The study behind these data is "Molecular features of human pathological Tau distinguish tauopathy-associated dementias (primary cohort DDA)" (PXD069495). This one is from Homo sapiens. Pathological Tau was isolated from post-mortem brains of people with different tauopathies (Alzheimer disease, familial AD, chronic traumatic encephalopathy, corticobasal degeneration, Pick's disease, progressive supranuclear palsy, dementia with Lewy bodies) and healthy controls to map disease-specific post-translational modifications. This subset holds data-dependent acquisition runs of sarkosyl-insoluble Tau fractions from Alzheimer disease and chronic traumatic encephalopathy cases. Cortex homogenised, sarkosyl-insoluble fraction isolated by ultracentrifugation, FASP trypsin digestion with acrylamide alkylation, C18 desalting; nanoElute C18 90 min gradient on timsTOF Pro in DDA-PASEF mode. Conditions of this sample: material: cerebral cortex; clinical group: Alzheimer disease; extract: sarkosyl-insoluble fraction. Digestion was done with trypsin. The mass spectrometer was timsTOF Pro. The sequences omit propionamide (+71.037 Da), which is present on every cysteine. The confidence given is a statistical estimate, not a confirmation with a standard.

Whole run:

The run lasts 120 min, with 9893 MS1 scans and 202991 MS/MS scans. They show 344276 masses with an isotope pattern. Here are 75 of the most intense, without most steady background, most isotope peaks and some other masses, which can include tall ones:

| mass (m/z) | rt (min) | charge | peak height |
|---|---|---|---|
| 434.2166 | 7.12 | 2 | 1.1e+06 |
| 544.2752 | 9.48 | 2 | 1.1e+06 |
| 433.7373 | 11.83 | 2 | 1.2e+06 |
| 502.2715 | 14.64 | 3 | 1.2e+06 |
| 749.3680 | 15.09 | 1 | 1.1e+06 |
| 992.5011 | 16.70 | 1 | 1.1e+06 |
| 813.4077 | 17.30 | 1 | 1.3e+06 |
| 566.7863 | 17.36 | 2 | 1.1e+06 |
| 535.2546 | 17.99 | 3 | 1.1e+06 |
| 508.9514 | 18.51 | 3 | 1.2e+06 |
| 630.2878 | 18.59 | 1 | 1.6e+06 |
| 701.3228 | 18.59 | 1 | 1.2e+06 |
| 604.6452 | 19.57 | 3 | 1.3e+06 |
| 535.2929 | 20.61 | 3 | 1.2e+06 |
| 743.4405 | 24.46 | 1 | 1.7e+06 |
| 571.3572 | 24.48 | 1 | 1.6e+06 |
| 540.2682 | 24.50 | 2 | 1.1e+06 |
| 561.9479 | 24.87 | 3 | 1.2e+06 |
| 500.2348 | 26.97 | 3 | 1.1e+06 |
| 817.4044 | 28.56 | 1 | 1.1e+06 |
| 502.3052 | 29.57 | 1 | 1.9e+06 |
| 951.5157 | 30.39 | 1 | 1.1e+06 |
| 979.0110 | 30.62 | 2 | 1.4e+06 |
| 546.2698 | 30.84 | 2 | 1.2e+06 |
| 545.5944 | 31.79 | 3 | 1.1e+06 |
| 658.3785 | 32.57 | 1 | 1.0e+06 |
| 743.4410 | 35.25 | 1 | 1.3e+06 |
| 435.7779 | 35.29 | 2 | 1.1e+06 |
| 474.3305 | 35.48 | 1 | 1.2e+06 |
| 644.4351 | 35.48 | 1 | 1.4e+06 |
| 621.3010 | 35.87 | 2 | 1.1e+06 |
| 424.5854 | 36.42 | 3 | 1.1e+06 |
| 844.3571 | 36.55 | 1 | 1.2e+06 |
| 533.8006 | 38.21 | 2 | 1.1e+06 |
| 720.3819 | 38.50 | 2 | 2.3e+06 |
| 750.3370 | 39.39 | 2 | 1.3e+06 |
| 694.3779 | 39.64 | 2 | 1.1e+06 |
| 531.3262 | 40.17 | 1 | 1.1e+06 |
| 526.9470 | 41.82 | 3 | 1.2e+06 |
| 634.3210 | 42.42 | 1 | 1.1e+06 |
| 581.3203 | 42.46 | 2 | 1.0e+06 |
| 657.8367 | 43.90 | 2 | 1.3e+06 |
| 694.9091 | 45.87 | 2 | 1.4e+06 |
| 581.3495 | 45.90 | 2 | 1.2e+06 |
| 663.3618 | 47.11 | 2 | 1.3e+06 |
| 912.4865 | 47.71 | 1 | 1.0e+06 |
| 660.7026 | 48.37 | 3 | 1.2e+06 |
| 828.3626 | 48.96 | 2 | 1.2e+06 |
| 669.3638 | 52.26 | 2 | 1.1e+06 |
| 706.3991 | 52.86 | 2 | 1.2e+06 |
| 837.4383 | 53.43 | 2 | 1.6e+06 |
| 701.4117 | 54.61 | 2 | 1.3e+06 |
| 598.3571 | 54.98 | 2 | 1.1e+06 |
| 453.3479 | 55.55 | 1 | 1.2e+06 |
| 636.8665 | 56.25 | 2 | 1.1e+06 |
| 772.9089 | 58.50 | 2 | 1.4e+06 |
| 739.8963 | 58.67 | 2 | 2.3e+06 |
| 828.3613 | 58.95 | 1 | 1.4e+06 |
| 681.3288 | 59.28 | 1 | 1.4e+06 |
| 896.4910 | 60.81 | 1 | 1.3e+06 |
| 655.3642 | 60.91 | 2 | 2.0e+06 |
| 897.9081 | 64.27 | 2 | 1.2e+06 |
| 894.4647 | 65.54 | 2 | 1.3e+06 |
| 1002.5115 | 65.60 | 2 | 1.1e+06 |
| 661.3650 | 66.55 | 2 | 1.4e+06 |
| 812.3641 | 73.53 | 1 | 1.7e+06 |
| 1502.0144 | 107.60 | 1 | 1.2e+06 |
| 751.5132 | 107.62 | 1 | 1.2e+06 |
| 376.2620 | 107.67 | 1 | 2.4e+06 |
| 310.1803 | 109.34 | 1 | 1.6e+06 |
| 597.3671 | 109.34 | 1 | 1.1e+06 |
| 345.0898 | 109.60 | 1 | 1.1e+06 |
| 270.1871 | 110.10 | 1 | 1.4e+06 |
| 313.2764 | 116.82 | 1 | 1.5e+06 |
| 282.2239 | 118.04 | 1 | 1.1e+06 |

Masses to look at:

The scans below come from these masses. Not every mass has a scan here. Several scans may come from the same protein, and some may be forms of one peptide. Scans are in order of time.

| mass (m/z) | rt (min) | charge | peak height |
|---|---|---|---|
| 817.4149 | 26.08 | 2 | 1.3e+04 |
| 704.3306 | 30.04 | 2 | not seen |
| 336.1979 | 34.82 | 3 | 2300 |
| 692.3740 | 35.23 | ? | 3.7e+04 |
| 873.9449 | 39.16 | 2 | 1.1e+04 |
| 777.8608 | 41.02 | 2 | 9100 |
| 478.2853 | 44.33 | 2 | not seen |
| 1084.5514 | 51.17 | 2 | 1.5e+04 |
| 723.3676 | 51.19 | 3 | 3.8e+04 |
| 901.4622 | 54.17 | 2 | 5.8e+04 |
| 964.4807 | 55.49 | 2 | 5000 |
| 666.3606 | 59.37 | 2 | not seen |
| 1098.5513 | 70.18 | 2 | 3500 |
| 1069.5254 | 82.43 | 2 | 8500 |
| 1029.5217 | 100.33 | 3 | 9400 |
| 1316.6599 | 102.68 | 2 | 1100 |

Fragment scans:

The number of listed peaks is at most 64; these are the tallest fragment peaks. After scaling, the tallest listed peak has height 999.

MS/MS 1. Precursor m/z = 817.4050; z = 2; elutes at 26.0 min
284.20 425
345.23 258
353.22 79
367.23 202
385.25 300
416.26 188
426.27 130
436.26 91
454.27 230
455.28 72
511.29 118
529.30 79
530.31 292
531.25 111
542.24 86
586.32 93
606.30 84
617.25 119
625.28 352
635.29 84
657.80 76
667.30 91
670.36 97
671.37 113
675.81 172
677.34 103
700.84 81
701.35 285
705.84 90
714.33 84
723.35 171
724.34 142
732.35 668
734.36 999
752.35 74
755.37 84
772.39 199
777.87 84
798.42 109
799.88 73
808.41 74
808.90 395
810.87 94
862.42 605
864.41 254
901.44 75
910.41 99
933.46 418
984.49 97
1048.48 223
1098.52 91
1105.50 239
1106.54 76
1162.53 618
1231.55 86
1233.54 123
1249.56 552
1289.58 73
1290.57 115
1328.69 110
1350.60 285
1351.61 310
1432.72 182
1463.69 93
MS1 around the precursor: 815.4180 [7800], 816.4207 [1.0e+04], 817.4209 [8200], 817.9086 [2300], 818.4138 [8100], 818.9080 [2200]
Matched peaks: 345.23 -> y3 +AVR; 416.26 -> y4 +A; 530.31 -> y5 +N; 677.34 -> y6 +M[+15.9949]; 734.36 -> y7 +G; 862.42 -> y8 +Q; 933.46 -> y9 +A; 1048.48 -> y10 +D; 1105.50 -> y11 +G; 1162.53 -> y12 +G; 1249.56 -> y13 +S; 625.28 -> y13++; 1350.60 -> y14 +T; 675.81 -> y14++; 1463.69 -> y15 +L; 732.35 -> y15++; 284.20 -> b3 +AVL; 385.25 -> b4 +T; 529.30 -> b6 +SG; 586.32 -> b7 +G; 701.35 -> b8 +D; 772.39 -> b9 +A; 1289.58 -> b14; 670.36 -> y7-CH4SO; 798.42 -> y8-CH4SO; 984.49 -> y10-CH4SO; 1231.55 -> y13-H2O; 667.30 -> y14-NH3++; 723.35 -> y15-H2O++; 367.23 -> b4-H2O; 454.27 -> b5-H2O; 511.29 -> b6-H2O; 808.41 -> parent-H2O++; 808.90 -> parent-NH3++; 1351.61 -> y14 isotope
Ranking:
#1 AVLTSGGDAQGM[+15.9949]NAAVR	99%
Source protein: ATP-dependent 6-phosphofructokinase, muscle type (PFKM, P08237)

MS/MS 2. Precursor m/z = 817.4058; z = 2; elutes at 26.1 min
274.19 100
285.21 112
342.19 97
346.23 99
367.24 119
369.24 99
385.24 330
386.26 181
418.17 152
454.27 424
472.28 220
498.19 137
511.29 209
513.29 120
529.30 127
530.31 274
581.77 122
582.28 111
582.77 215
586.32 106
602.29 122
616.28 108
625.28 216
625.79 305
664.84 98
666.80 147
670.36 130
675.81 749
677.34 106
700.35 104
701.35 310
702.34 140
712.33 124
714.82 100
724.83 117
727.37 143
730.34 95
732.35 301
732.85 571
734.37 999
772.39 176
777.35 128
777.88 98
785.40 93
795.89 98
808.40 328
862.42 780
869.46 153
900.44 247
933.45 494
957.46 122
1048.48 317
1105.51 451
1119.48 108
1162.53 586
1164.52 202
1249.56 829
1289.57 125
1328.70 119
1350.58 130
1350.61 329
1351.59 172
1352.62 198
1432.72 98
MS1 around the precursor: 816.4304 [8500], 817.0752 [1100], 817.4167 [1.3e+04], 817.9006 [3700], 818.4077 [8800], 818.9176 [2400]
The same precursor as scan 1 and at about the same time. Recurring here: scan 1's y10, y11, y12, y13, y13++, y14, y14++ and y15++.
Matched peaks: 274.19 -> y2 +VR; 530.31 -> y5 +NAA; 677.34 -> y6 +M[+15.9949]; 734.37 -> y7 +G; 862.42 -> y8 +Q; 933.45 -> y9 +A; 1048.48 -> y10 +D; 1105.51 -> y11 +G; 1162.53 -> y12 +G; 581.77 -> y12++; 1249.56 -> y13 +S; 625.28 -> y13++; 1350.61 -> y14 +T; 675.81 -> y14++; 732.35 -> y15++ +L; 385.24 -> b4; 472.28 -> b5 +S; 529.30 -> b6 +G; 586.32 -> b7 +G; 701.35 -> b8 +D; 772.39 -> b9 +A; 900.44 -> b10 +Q; 957.46 -> b11 +G; 1289.57 -> b14 +M[+15.9949]NA; 513.29 -> y5-NH3; 670.36 -> y7-CH4SO; 869.46 -> y9-CH4SO; 616.28 -> y13-H2O++; 666.80 -> y14-H2O++; 700.35 -> y15-CH4SO++; 367.24 -> b4-H2O; 454.27 -> b5-H2O; 511.29 -> b6-H2O; 785.40 -> parent-CH4SO++; 808.40 -> parent-H2O++; 625.79 -> y13++ isotope
Ranking:
#1 AVLTSGGDAQGM[+15.9949]NAAVR	99%
Source protein: ATP-dependent 6-phosphofructokinase, muscle type (PFKM, P08237)

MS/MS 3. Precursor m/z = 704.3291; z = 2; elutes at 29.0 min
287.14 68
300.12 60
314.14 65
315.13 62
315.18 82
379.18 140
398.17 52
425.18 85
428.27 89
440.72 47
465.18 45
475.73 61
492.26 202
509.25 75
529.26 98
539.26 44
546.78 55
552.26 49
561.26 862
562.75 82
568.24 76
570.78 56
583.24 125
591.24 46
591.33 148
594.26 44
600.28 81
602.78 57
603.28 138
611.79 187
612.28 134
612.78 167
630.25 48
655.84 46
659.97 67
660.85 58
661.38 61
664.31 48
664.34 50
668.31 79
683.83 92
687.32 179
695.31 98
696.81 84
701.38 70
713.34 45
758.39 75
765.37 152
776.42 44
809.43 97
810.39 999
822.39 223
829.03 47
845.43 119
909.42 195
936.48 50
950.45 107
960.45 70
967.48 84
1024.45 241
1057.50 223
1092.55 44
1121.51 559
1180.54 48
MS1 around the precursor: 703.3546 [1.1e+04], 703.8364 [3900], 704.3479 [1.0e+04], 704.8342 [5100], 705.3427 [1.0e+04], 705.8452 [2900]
Matched peaks: 379.18 -> y3 +GM[+15.9949]R; 492.26 -> y4 +L; 591.33 -> y5 +V; 765.37 -> y6 +C; 822.39 -> y7 +G; 909.42 -> y8 +S; 1024.45 -> y9 +D; 1121.51 -> y10 +P; 561.26 -> y10++; 611.79 -> y11++ +T; 287.14 -> b3 +ANT; 315.18 -> y3-CH4SO; 428.27 -> y4-CH4SO; 701.38 -> y6-CH4SO; 758.39 -> y7-CH4SO; 845.43 -> y8-CH4SO; 1057.50 -> y10-CH4SO; 529.26 -> y10-CH4SO++; 552.26 -> y10-H2O++; 602.78 -> y11-H2O++; 568.24 -> b6-H2O; 695.31 -> parent-H2O++; 630.25 -> internal PDSGCV
Ranking:
#1 ANTPDSGCVLGM[+15.9949]R	99%
Source protein: ATP-dependent 6-phosphofructokinase, muscle type (PFKM, P08237)

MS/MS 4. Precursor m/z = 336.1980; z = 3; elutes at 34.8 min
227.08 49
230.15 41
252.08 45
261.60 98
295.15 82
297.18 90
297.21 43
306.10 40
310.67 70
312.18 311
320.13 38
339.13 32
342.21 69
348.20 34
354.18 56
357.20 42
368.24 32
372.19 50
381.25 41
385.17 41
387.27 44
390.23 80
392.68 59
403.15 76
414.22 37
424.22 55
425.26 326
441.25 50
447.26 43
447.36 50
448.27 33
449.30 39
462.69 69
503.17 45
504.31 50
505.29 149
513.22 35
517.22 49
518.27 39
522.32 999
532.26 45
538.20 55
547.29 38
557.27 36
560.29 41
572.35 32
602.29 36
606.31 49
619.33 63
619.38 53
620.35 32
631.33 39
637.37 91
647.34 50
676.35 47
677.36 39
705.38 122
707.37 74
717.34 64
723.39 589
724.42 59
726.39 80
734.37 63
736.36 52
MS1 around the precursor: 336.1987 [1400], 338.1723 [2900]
Matched peaks: 312.18 -> y2 +HR; 425.26 -> y3 +L; 522.32 -> y4 +P; 723.39 -> y6 +SN; 447.26 -> y8++ +GI; 295.15 -> y2-NH3; 504.31 -> y4-H2O; 505.29 -> y4-NH3; 619.33 -> y5-NH3; 705.38 -> y6-H2O; 372.19 -> internal GISN
Ranking:
#1 IGISNPLHR	99%
Source protein: Liprin-alpha-3 (PPFIA3, O75145) (or a close relative)

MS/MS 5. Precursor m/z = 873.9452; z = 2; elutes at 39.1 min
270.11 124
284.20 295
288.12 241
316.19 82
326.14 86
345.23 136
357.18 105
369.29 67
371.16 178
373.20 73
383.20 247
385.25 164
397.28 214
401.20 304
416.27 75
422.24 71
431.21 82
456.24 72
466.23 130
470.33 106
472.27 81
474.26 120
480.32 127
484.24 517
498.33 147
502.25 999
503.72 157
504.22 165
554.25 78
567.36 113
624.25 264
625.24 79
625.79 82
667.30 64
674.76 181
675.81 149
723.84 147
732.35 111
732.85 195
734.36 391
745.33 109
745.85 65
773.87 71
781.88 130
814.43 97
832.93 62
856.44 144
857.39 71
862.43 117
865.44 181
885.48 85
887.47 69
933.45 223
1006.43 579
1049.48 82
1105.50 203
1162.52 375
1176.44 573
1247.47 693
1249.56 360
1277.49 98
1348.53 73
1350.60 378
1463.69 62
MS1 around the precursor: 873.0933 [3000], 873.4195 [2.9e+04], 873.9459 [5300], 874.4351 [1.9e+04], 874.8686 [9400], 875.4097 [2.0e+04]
Compared with scan 2, the neutral mass is about 113.08 Da heavier. Shared peaks include that scan's y8, y9, y11, y12, y13, y14, y14++ and y15++. Shifted by that mass: scan 2's b4 to 498.33 (b5 here), b8 to 814.43 (b9 here), b9 to 885.48 (b10 here).
Matched peaks: 345.23 -> y3 +AVR; 416.27 -> y4 +A; 734.36 -> y7 +GM[+15.9949]N; 862.43 -> y8 +Q; 933.45 -> y9 +A; 1105.50 -> y11 +GD; 1162.52 -> y12 +G; 1249.56 -> y13 +S; 1350.60 -> y14 +T; 675.81 -> y14++; 1463.69 -> y15 +L; 732.35 -> y15++; 781.88 -> y16++ +V; 284.20 -> b3 +IAV; 397.28 -> b4 +L; 498.33 -> b5 +T; 814.43 -> b9; 885.48 -> b10 +A; 667.30 -> y14-NH3++; 723.84 -> y15-NH3++; 480.32 -> b5-H2O; 567.36 -> b6-H2O; 470.33 -> a5; 865.44 -> parent-NH3++; 385.25 -> internal AVLT; 732.85 -> y15++ isotope
Ranking:
#1 IAVLTSGGDAQGM[+15.9949]NAAVR	99%
Source protein: ATP-dependent 6-phosphofructokinase, muscle type (PFKM, P08237)

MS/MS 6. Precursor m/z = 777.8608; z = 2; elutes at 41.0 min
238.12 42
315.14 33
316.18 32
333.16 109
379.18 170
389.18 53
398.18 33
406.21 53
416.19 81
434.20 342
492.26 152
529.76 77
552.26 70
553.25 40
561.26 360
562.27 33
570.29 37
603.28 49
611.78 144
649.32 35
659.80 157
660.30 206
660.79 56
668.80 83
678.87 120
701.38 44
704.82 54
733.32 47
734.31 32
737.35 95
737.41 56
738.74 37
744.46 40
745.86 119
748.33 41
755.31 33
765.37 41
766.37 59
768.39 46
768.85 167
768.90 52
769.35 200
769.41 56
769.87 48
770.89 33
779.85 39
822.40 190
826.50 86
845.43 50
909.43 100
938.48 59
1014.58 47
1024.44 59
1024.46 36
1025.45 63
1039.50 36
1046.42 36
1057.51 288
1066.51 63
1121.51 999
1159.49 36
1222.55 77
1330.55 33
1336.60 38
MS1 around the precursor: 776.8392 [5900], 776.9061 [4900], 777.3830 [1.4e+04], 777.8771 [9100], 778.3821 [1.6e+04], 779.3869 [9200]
Against scan 3, the neutral mass is about 147.06 Da heavier. Recurring here: that scan's y4, y6, y7, y8, y9, y10, y10++ and y11++. Shifted by that mass: scan 3's b3 to 434.20 (b4 here).
Matched peaks: 379.18 -> y3 +GM[+15.9949]R; 492.26 -> y4 +L; 765.37 -> y6 +CV; 822.40 -> y7 +G; 909.43 -> y8 +S; 1024.46 -> y9 +D; 1121.51 -> y10 +P; 561.26 -> y10++; 1222.55 -> y11 +T; 611.78 -> y11++; 1336.60 -> y12 +N; 668.80 -> y12++; 333.16 -> b3 +FAN; 434.20 -> b4 +T; 733.32 -> b7 +PDS; 701.38 -> y6-CH4SO; 845.43 -> y8-CH4SO; 1057.51 -> y10-CH4SO; 552.26 -> y10-H2O++; 659.80 -> y12-H2O++; 660.30 -> y12-NH3++; 315.14 -> b3-H2O; 416.19 -> b4-H2O; 1046.42 -> b10-NH3; 1159.49 -> b11-NH3; 406.21 -> a4; 745.86 -> parent-CH4SO++; 768.85 -> parent-H2O++; 769.35 -> parent-NH3++
Ranking:
#1 FANTPDSGCVLGM[+15.9949]R	99%
Source protein: ATP-dependent 6-phosphofructokinase, muscle type (PFKM, P08237)

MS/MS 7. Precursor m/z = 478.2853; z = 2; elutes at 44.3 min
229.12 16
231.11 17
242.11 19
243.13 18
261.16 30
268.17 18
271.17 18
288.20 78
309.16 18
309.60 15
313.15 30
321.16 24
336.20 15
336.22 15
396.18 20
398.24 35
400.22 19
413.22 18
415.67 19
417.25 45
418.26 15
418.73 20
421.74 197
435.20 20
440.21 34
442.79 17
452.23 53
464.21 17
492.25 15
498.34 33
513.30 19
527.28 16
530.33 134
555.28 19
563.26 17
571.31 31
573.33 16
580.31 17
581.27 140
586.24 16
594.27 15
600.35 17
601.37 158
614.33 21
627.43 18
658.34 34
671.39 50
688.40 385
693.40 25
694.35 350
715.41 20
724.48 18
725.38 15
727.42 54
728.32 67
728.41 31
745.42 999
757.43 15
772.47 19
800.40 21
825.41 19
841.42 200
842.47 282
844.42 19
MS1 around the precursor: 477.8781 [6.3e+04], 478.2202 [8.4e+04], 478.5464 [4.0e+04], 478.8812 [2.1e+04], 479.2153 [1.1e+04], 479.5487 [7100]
Matched peaks: 288.20 -> y2 +LR; 417.25 -> y3 +E; 530.33 -> y4 +L; 601.37 -> y5 +A; 688.40 -> y6 +S; 745.42 -> y7 +G; 842.47 -> y8 +P; 421.74 -> y8++; 268.17 -> b3 +LPG; 400.22 -> y3-NH3; 513.30 -> y4-NH3; 242.11 -> internal PGS; 313.15 -> internal PGSA; 555.28 -> internal PGSALE
Ranking:
#1 LPGSALELR	99%
Source protein: Liprin-alpha-3 (PPFIA3, O75145)

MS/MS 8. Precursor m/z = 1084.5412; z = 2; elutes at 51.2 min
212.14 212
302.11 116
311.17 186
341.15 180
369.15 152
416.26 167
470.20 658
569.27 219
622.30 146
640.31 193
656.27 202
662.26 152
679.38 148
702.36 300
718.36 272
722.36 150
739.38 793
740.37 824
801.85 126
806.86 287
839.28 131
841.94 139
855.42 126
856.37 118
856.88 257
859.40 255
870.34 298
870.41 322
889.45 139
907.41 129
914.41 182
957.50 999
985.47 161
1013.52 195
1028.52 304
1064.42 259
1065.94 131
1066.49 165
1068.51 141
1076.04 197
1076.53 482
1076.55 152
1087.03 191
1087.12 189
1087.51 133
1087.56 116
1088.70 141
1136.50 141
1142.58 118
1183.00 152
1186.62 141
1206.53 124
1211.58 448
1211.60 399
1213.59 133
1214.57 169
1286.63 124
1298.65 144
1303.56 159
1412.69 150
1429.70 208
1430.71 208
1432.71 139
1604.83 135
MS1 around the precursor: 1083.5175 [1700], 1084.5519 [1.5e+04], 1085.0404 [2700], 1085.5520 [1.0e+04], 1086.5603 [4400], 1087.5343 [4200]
Matched peaks: 416.26 -> y4; 718.36 -> y7 +GMN; 957.50 -> y10 +PAA; 1028.52 -> y11 +A; 1298.65 -> y14 +NVG; 1429.70 -> y15 +M; 369.15 -> b4; 470.20 -> b5 +T; 569.27 -> b6 +V; 640.31 -> b7 +A; 739.38 -> b8 +V; 870.41 -> b9 +M; 1211.58 -> b13; 1068.51 -> y12-NH3; 1412.69 -> y15-NH3; 622.30 -> b7-H2O; 1066.49 -> b11-NH3; 1432.71 -> b16-H2O; 1076.04 -> parent-NH3++; 311.17 -> internal APAA
Ranking:
#1 SGSHTVAVMNVGAPAAGMNAAVR	90%
Source protein: ATP-dependent 6-phosphofructokinase, muscle type (PFKM, P08237)

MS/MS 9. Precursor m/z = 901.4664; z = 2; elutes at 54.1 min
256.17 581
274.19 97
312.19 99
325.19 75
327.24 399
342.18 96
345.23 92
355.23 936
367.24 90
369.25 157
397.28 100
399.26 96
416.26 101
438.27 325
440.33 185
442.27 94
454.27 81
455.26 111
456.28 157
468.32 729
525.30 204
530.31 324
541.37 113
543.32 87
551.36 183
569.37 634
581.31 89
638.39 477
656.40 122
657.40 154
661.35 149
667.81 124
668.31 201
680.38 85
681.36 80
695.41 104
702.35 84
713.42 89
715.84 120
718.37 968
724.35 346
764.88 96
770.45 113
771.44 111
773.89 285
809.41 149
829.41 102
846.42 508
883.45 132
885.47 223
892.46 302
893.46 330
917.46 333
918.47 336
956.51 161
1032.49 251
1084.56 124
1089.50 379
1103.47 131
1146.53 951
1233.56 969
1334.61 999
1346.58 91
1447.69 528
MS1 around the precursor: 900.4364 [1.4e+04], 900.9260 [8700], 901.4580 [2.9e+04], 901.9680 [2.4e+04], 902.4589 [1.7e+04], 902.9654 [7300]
Against scan 5, this peptide measures about 55.04 Da heavier. The peaks in common include that scan's y3 and y4. Shifted by that mass, divided by the ion's charge: scan 5's y8 to 917.46 (y9 here), y16++ to 809.41 (y17++ here).
Matched peaks: 274.19 -> y2 +VR; 345.23 -> y3 +A; 416.26 -> y4 +A; 530.31 -> y5 +N; 661.35 -> y6 +M; 718.37 -> y7 +G; 846.42 -> y8 +Q; 917.46 -> y9 +A; 1032.49 -> y10 +D; 1089.50 -> y11 +G; 1146.53 -> y12 +G; 1233.56 -> y13 +S; 1334.61 -> y14 +T; 667.81 -> y14++; 1447.69 -> y15 +L; 724.35 -> y15++; 773.89 -> y16++ +V; 809.41 -> y17++ +A; 256.17 -> b3 +AIA; 355.23 -> b4 +V; 468.32 -> b5 +L; 569.37 -> b6 +T; 656.40 -> b7 +S; 713.42 -> b8 +G; 770.45 -> b9 +G; 885.47 -> b10 +D; 956.51 -> b11 +A; 1084.56 -> b12 +Q; 829.41 -> y8-NH3; 715.84 -> y15-NH3++; 764.88 -> y16-H2O++; 551.36 -> b6-H2O; 638.39 -> b7-H2O; 695.41 -> b8-H2O; 327.24 -> a4; 440.33 -> a5; 541.37 -> a6; 892.46 -> parent-H2O++; 397.28 -> internal IAVL; 668.31 -> y14++ isotope; 918.47 -> y9 isotope
Ranking:
#1 AIAVLTSGGDAQGMNAAVR	99%
Source protein: ATP-dependent 6-phosphofructokinase, muscle type (PFKM, P08237)

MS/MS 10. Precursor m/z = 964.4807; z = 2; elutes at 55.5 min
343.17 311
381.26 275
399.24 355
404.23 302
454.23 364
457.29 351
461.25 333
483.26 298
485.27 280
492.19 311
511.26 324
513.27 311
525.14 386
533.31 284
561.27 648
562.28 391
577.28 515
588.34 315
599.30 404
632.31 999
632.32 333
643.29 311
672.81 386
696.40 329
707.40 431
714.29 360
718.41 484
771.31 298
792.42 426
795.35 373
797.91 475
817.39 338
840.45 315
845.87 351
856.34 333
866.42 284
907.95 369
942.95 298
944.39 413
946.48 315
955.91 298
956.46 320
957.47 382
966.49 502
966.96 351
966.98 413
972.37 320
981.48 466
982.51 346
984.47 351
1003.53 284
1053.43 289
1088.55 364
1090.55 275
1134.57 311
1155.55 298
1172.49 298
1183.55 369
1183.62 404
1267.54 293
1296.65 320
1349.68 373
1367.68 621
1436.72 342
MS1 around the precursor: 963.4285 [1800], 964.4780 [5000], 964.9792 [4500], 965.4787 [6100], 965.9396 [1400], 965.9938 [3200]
Matched peaks: 984.47 -> y10; 1183.55 -> y12 +QA; 1296.65 -> y13 +L; 1367.68 -> y14 +A; 840.45 -> y17++ +QAL; 561.27 -> b5; 632.31 -> b6 +A; 1088.55 -> b11; 1349.68 -> y14-H2O; 1183.62 -> b12-H2O
Ranking:
#1 M[+15.9949]TQALALQAGSLEDGGPPR	90%
Source protein: Liprin-alpha-3 (PPFIA3, O75145)

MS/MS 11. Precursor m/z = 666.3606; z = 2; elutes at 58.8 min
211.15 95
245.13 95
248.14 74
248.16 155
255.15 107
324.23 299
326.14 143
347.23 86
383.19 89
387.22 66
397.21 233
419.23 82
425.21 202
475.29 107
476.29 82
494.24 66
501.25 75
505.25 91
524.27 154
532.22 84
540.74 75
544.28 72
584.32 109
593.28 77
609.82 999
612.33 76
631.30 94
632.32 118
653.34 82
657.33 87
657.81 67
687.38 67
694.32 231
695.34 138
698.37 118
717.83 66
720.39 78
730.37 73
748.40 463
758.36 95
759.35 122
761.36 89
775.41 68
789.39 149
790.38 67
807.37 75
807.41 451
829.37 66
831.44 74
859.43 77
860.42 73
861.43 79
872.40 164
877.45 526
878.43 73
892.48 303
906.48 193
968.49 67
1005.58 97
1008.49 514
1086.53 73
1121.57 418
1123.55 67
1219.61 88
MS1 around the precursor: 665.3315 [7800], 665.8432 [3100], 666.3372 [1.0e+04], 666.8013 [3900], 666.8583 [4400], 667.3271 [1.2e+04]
Matched peaks: 248.16 -> y2 +TK; 347.23 -> y3 +V; 475.29 -> y4 +Q; 748.40 -> y6 +CV; 877.45 -> y7 +E; 1008.49 -> y8 +M; 1121.57 -> y9 +L; 609.82 -> y10++ +P; 211.15 -> b2 +LP; 324.23 -> b3 +L; 584.32 -> b5 +ME; 758.36 -> b6 +C; 859.43 -> y7-H2O; 860.42 -> y7-NH3; 501.25 -> internal CVQV; 861.43 -> y7-NH3 isotope
Ranking:
#1 LPLMECVQVTK	99%
Source protein: ATP-dependent 6-phosphofructokinase, muscle type (PFKM, P08237)

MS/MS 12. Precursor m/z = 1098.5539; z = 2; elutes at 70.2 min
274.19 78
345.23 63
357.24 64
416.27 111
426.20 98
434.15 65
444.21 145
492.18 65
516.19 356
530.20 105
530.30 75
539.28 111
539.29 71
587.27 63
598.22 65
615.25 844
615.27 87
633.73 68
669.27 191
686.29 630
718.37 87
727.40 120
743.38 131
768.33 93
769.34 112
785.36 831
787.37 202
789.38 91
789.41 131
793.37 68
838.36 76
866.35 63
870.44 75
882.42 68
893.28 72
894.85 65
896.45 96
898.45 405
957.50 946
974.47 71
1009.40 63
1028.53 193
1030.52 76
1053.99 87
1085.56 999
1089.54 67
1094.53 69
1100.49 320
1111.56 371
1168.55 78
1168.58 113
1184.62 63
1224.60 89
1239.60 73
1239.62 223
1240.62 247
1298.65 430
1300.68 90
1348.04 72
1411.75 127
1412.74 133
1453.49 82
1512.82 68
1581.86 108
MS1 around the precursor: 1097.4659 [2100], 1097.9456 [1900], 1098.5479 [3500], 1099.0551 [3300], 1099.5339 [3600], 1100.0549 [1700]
Matched peaks: 274.19 -> y2 +VR; 345.23 -> y3 +A; 416.27 -> y4 +A; 530.30 -> y5 +N; 718.37 -> y7 +GM; 789.41 -> y8 +A; 957.50 -> y10 +PA; 1028.53 -> y11 +A; 1085.56 -> y12 +G; 1184.62 -> y13 +V; 1298.65 -> y14 +N; 1168.55 -> b12; 1239.60 -> b13 +A; 1089.54 -> parent-H2O++
Ranking:
#1 SGS[+27.9949]HTVAVMNVGAPAAGMNAAVR	20%
#2 S[+27.9949]GSHTVAVMNVGAPAAGMNAAVR	20%
#3 SGSHT[+27.9949]VAVMNVGAPAAGMNAAVR	10%
Source protein: ATP-dependent 6-phosphofructokinase, muscle type (PFKM, P08237), if the peptide is right

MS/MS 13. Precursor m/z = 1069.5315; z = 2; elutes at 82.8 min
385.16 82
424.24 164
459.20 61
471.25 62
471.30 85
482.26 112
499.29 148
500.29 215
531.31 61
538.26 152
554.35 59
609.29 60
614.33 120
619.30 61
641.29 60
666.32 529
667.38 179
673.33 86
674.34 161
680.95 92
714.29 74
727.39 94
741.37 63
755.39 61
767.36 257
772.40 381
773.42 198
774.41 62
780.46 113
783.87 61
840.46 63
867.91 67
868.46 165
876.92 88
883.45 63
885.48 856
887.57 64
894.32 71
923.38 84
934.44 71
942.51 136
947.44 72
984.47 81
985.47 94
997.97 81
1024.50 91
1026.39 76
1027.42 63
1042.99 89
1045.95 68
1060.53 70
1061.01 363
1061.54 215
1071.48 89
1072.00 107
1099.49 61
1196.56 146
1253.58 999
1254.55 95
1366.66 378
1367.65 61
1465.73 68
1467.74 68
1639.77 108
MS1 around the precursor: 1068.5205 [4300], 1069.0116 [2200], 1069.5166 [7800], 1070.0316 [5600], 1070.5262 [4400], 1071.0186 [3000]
Matched peaks: 538.26 -> y4; 609.29 -> y5 +A; 666.32 -> y6 +G; 767.36 -> y7 +T; 1024.50 -> y10 +GSL; 1196.56 -> y12 +GD; 1253.58 -> y13 +G; 1366.66 -> y14 +I; 1465.73 -> y15 +V; 1639.77 -> y16 +C; 876.92 -> y17++ +L; 984.47 -> y19++ +TN; 499.29 -> b5; 673.33 -> b6 +C; 772.40 -> b7 +V; 885.48 -> b8 +I; 942.51 -> b9 +G; 482.26 -> b5-NH3; 868.46 -> b8-NH3; 1060.53 -> parent-H2O++; 1061.01 -> parent-NH3++; 500.29 -> internal LCVI
Ranking:
#1 GITNLCVIGGDGSLTGADTFR	99%
Source protein: ATP-dependent 6-phosphofructokinase, muscle type (PFKM, P08237)

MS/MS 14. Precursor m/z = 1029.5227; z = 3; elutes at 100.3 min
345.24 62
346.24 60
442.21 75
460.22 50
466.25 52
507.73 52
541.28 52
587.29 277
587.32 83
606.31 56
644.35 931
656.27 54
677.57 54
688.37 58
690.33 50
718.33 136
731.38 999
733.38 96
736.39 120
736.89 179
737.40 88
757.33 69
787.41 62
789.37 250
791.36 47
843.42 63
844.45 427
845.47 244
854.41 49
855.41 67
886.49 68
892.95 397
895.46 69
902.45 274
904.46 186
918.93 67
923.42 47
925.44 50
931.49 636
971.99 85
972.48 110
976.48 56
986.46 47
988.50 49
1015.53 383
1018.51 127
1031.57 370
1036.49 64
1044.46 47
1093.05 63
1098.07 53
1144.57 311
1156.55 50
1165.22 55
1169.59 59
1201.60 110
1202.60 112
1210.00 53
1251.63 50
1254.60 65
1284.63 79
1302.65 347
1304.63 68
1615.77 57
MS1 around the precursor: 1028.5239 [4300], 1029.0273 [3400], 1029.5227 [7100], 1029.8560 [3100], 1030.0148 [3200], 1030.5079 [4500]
Matched peaks: 587.32 -> y5; 644.35 -> y6 +G; 731.38 -> y7 +S; 844.45 -> y8 +L; 931.49 -> y9 +S; 466.25 -> y9++; 736.39 -> y14++; 892.95 -> y17++ +PDT; 971.99 -> y19++ +GT; 1036.49 -> y20++ +E; 1093.05 -> y21++ +L; 587.29 -> b6; 718.33 -> b7 +M; 789.37 -> b8 +A; 902.45 -> b9 +L; 1015.53 -> b10 +L; 1144.57 -> b11 +E; 1201.60 -> b12 +G; 1302.65 -> b13 +T; 1615.77 -> b16 +PDT; 1284.63 -> b13-H2O; 690.33 -> a7; 442.21 -> internal PACV; 460.22 -> internal CVVS; 541.28 -> internal PACVV; 656.27 -> internal PDTPAC; 736.89 -> y14++ isotope; 972.48 -> y19++ isotope; 1202.60 -> b12 isotope
Ranking:
#1 MGVEAVMALLEGTPDTPACVVSLSGNQAVR	90%
Source protein: ATP-dependent 6-phosphofructokinase, muscle type (PFKM, P08237)

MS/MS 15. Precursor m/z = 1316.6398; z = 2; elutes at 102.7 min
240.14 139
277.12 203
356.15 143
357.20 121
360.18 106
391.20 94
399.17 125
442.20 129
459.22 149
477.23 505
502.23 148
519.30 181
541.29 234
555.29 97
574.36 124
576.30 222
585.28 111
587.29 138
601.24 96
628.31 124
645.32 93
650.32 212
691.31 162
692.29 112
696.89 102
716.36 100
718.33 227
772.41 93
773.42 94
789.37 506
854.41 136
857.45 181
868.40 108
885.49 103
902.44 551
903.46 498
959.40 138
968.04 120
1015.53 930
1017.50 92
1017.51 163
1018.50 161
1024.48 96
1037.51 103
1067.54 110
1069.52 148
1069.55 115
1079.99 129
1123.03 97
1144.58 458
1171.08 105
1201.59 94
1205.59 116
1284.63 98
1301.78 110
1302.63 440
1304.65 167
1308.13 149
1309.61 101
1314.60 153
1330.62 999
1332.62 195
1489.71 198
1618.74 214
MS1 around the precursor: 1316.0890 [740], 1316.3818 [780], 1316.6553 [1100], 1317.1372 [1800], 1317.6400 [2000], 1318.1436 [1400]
Relative to scan 14, the neutral mass is about 454.28 Da lighter. Shared peaks include that scan's b6, b7, b8, b9, b10, b11, b12 and b13.
Matched peaks: 277.12 -> y3 +SGN; 477.23 -> y5 +SL; 576.30 -> y6 +V; 1017.50 -> y10; 1330.62 -> y13 +PDT; 587.29 -> b6; 718.33 -> b7 +M; 789.37 -> b8 +A; 902.44 -> b9 +L; 1015.53 -> b10 +L; 1144.58 -> b11 +E; 1201.59 -> b12 +G; 1302.63 -> b13 +T; 459.22 -> y5-H2O; 399.17 -> b4-H2O; 1284.63 -> b13-H2O; 1308.13 -> parent-NH3++; 628.31 -> internal PACVVS
Ranking:
#1 MGVEAVMALLEGTPDTPACVVSLSGN	90%
Source protein: ATP-dependent 6-phosphofructokinase, muscle type (PFKM, P08237)

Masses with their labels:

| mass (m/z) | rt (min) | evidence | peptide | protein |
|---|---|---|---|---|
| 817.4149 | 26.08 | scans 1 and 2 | AVLTSGGDAQGM[+15.9949]NAAVR | PFKM |
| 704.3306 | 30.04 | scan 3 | ANTPDSGCVLGM[+15.9949]R | PFKM |
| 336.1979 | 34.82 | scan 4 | IGISNPLHR | PPFIA3 (or a close relative) |
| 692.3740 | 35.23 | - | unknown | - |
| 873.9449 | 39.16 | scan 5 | IAVLTSGGDAQGM[+15.9949]NAAVR | PFKM |
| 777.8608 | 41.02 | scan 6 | FANTPDSGCVLGM[+15.9949]R | PFKM |
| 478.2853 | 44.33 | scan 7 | LPGSALELR | PPFIA3 |
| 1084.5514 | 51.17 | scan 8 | SGSHTVAVMNVGAPAAGMNAAVR | PFKM |
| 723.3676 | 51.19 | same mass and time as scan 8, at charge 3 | SGSHTVAVMNVGAPAAGMNAAVR | PFKM |
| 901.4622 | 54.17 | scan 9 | AIAVLTSGGDAQGMNAAVR | PFKM |
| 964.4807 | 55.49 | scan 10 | M[+15.9949]TQALALQAGSLEDGGPPR | PPFIA3 |
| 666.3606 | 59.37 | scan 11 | LPLMECVQVTK | PFKM |
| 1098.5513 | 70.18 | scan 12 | SGS[+27.9949]HTVAVMNVGAPAAGMNAAVR (only a guess) | PFKM, if the peptide is right |
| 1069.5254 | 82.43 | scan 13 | GITNLCVIGGDGSLTGADTFR | PFKM |
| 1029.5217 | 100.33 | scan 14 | MGVEAVMALLEGTPDTPACVVSLSGNQAVR | PFKM |
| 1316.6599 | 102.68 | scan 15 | MGVEAVMALLEGTPDTPACVVSLSGN | PFKM |

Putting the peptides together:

- Scans 1, 2, 3, 5, 6, 8, 9, 11, 13, 14 and 15: 10 peptides of ATP-dependent 6-phosphofructokinase, muscle type (PFKM, P08237). These scans cover residues 17-35, 109-129, 316-356, 398-420 and 701-714 of its 780 residues. Scan 12 may belong here too.
- Scans 4, 7 and 10: 3 peptides of Liprin-alpha-3 (PPFIA3, O75145). These scans cover residues 509-517, 727-745 and 883-891 of its 1194 residues. 1 of the peptides could also come from a close relative.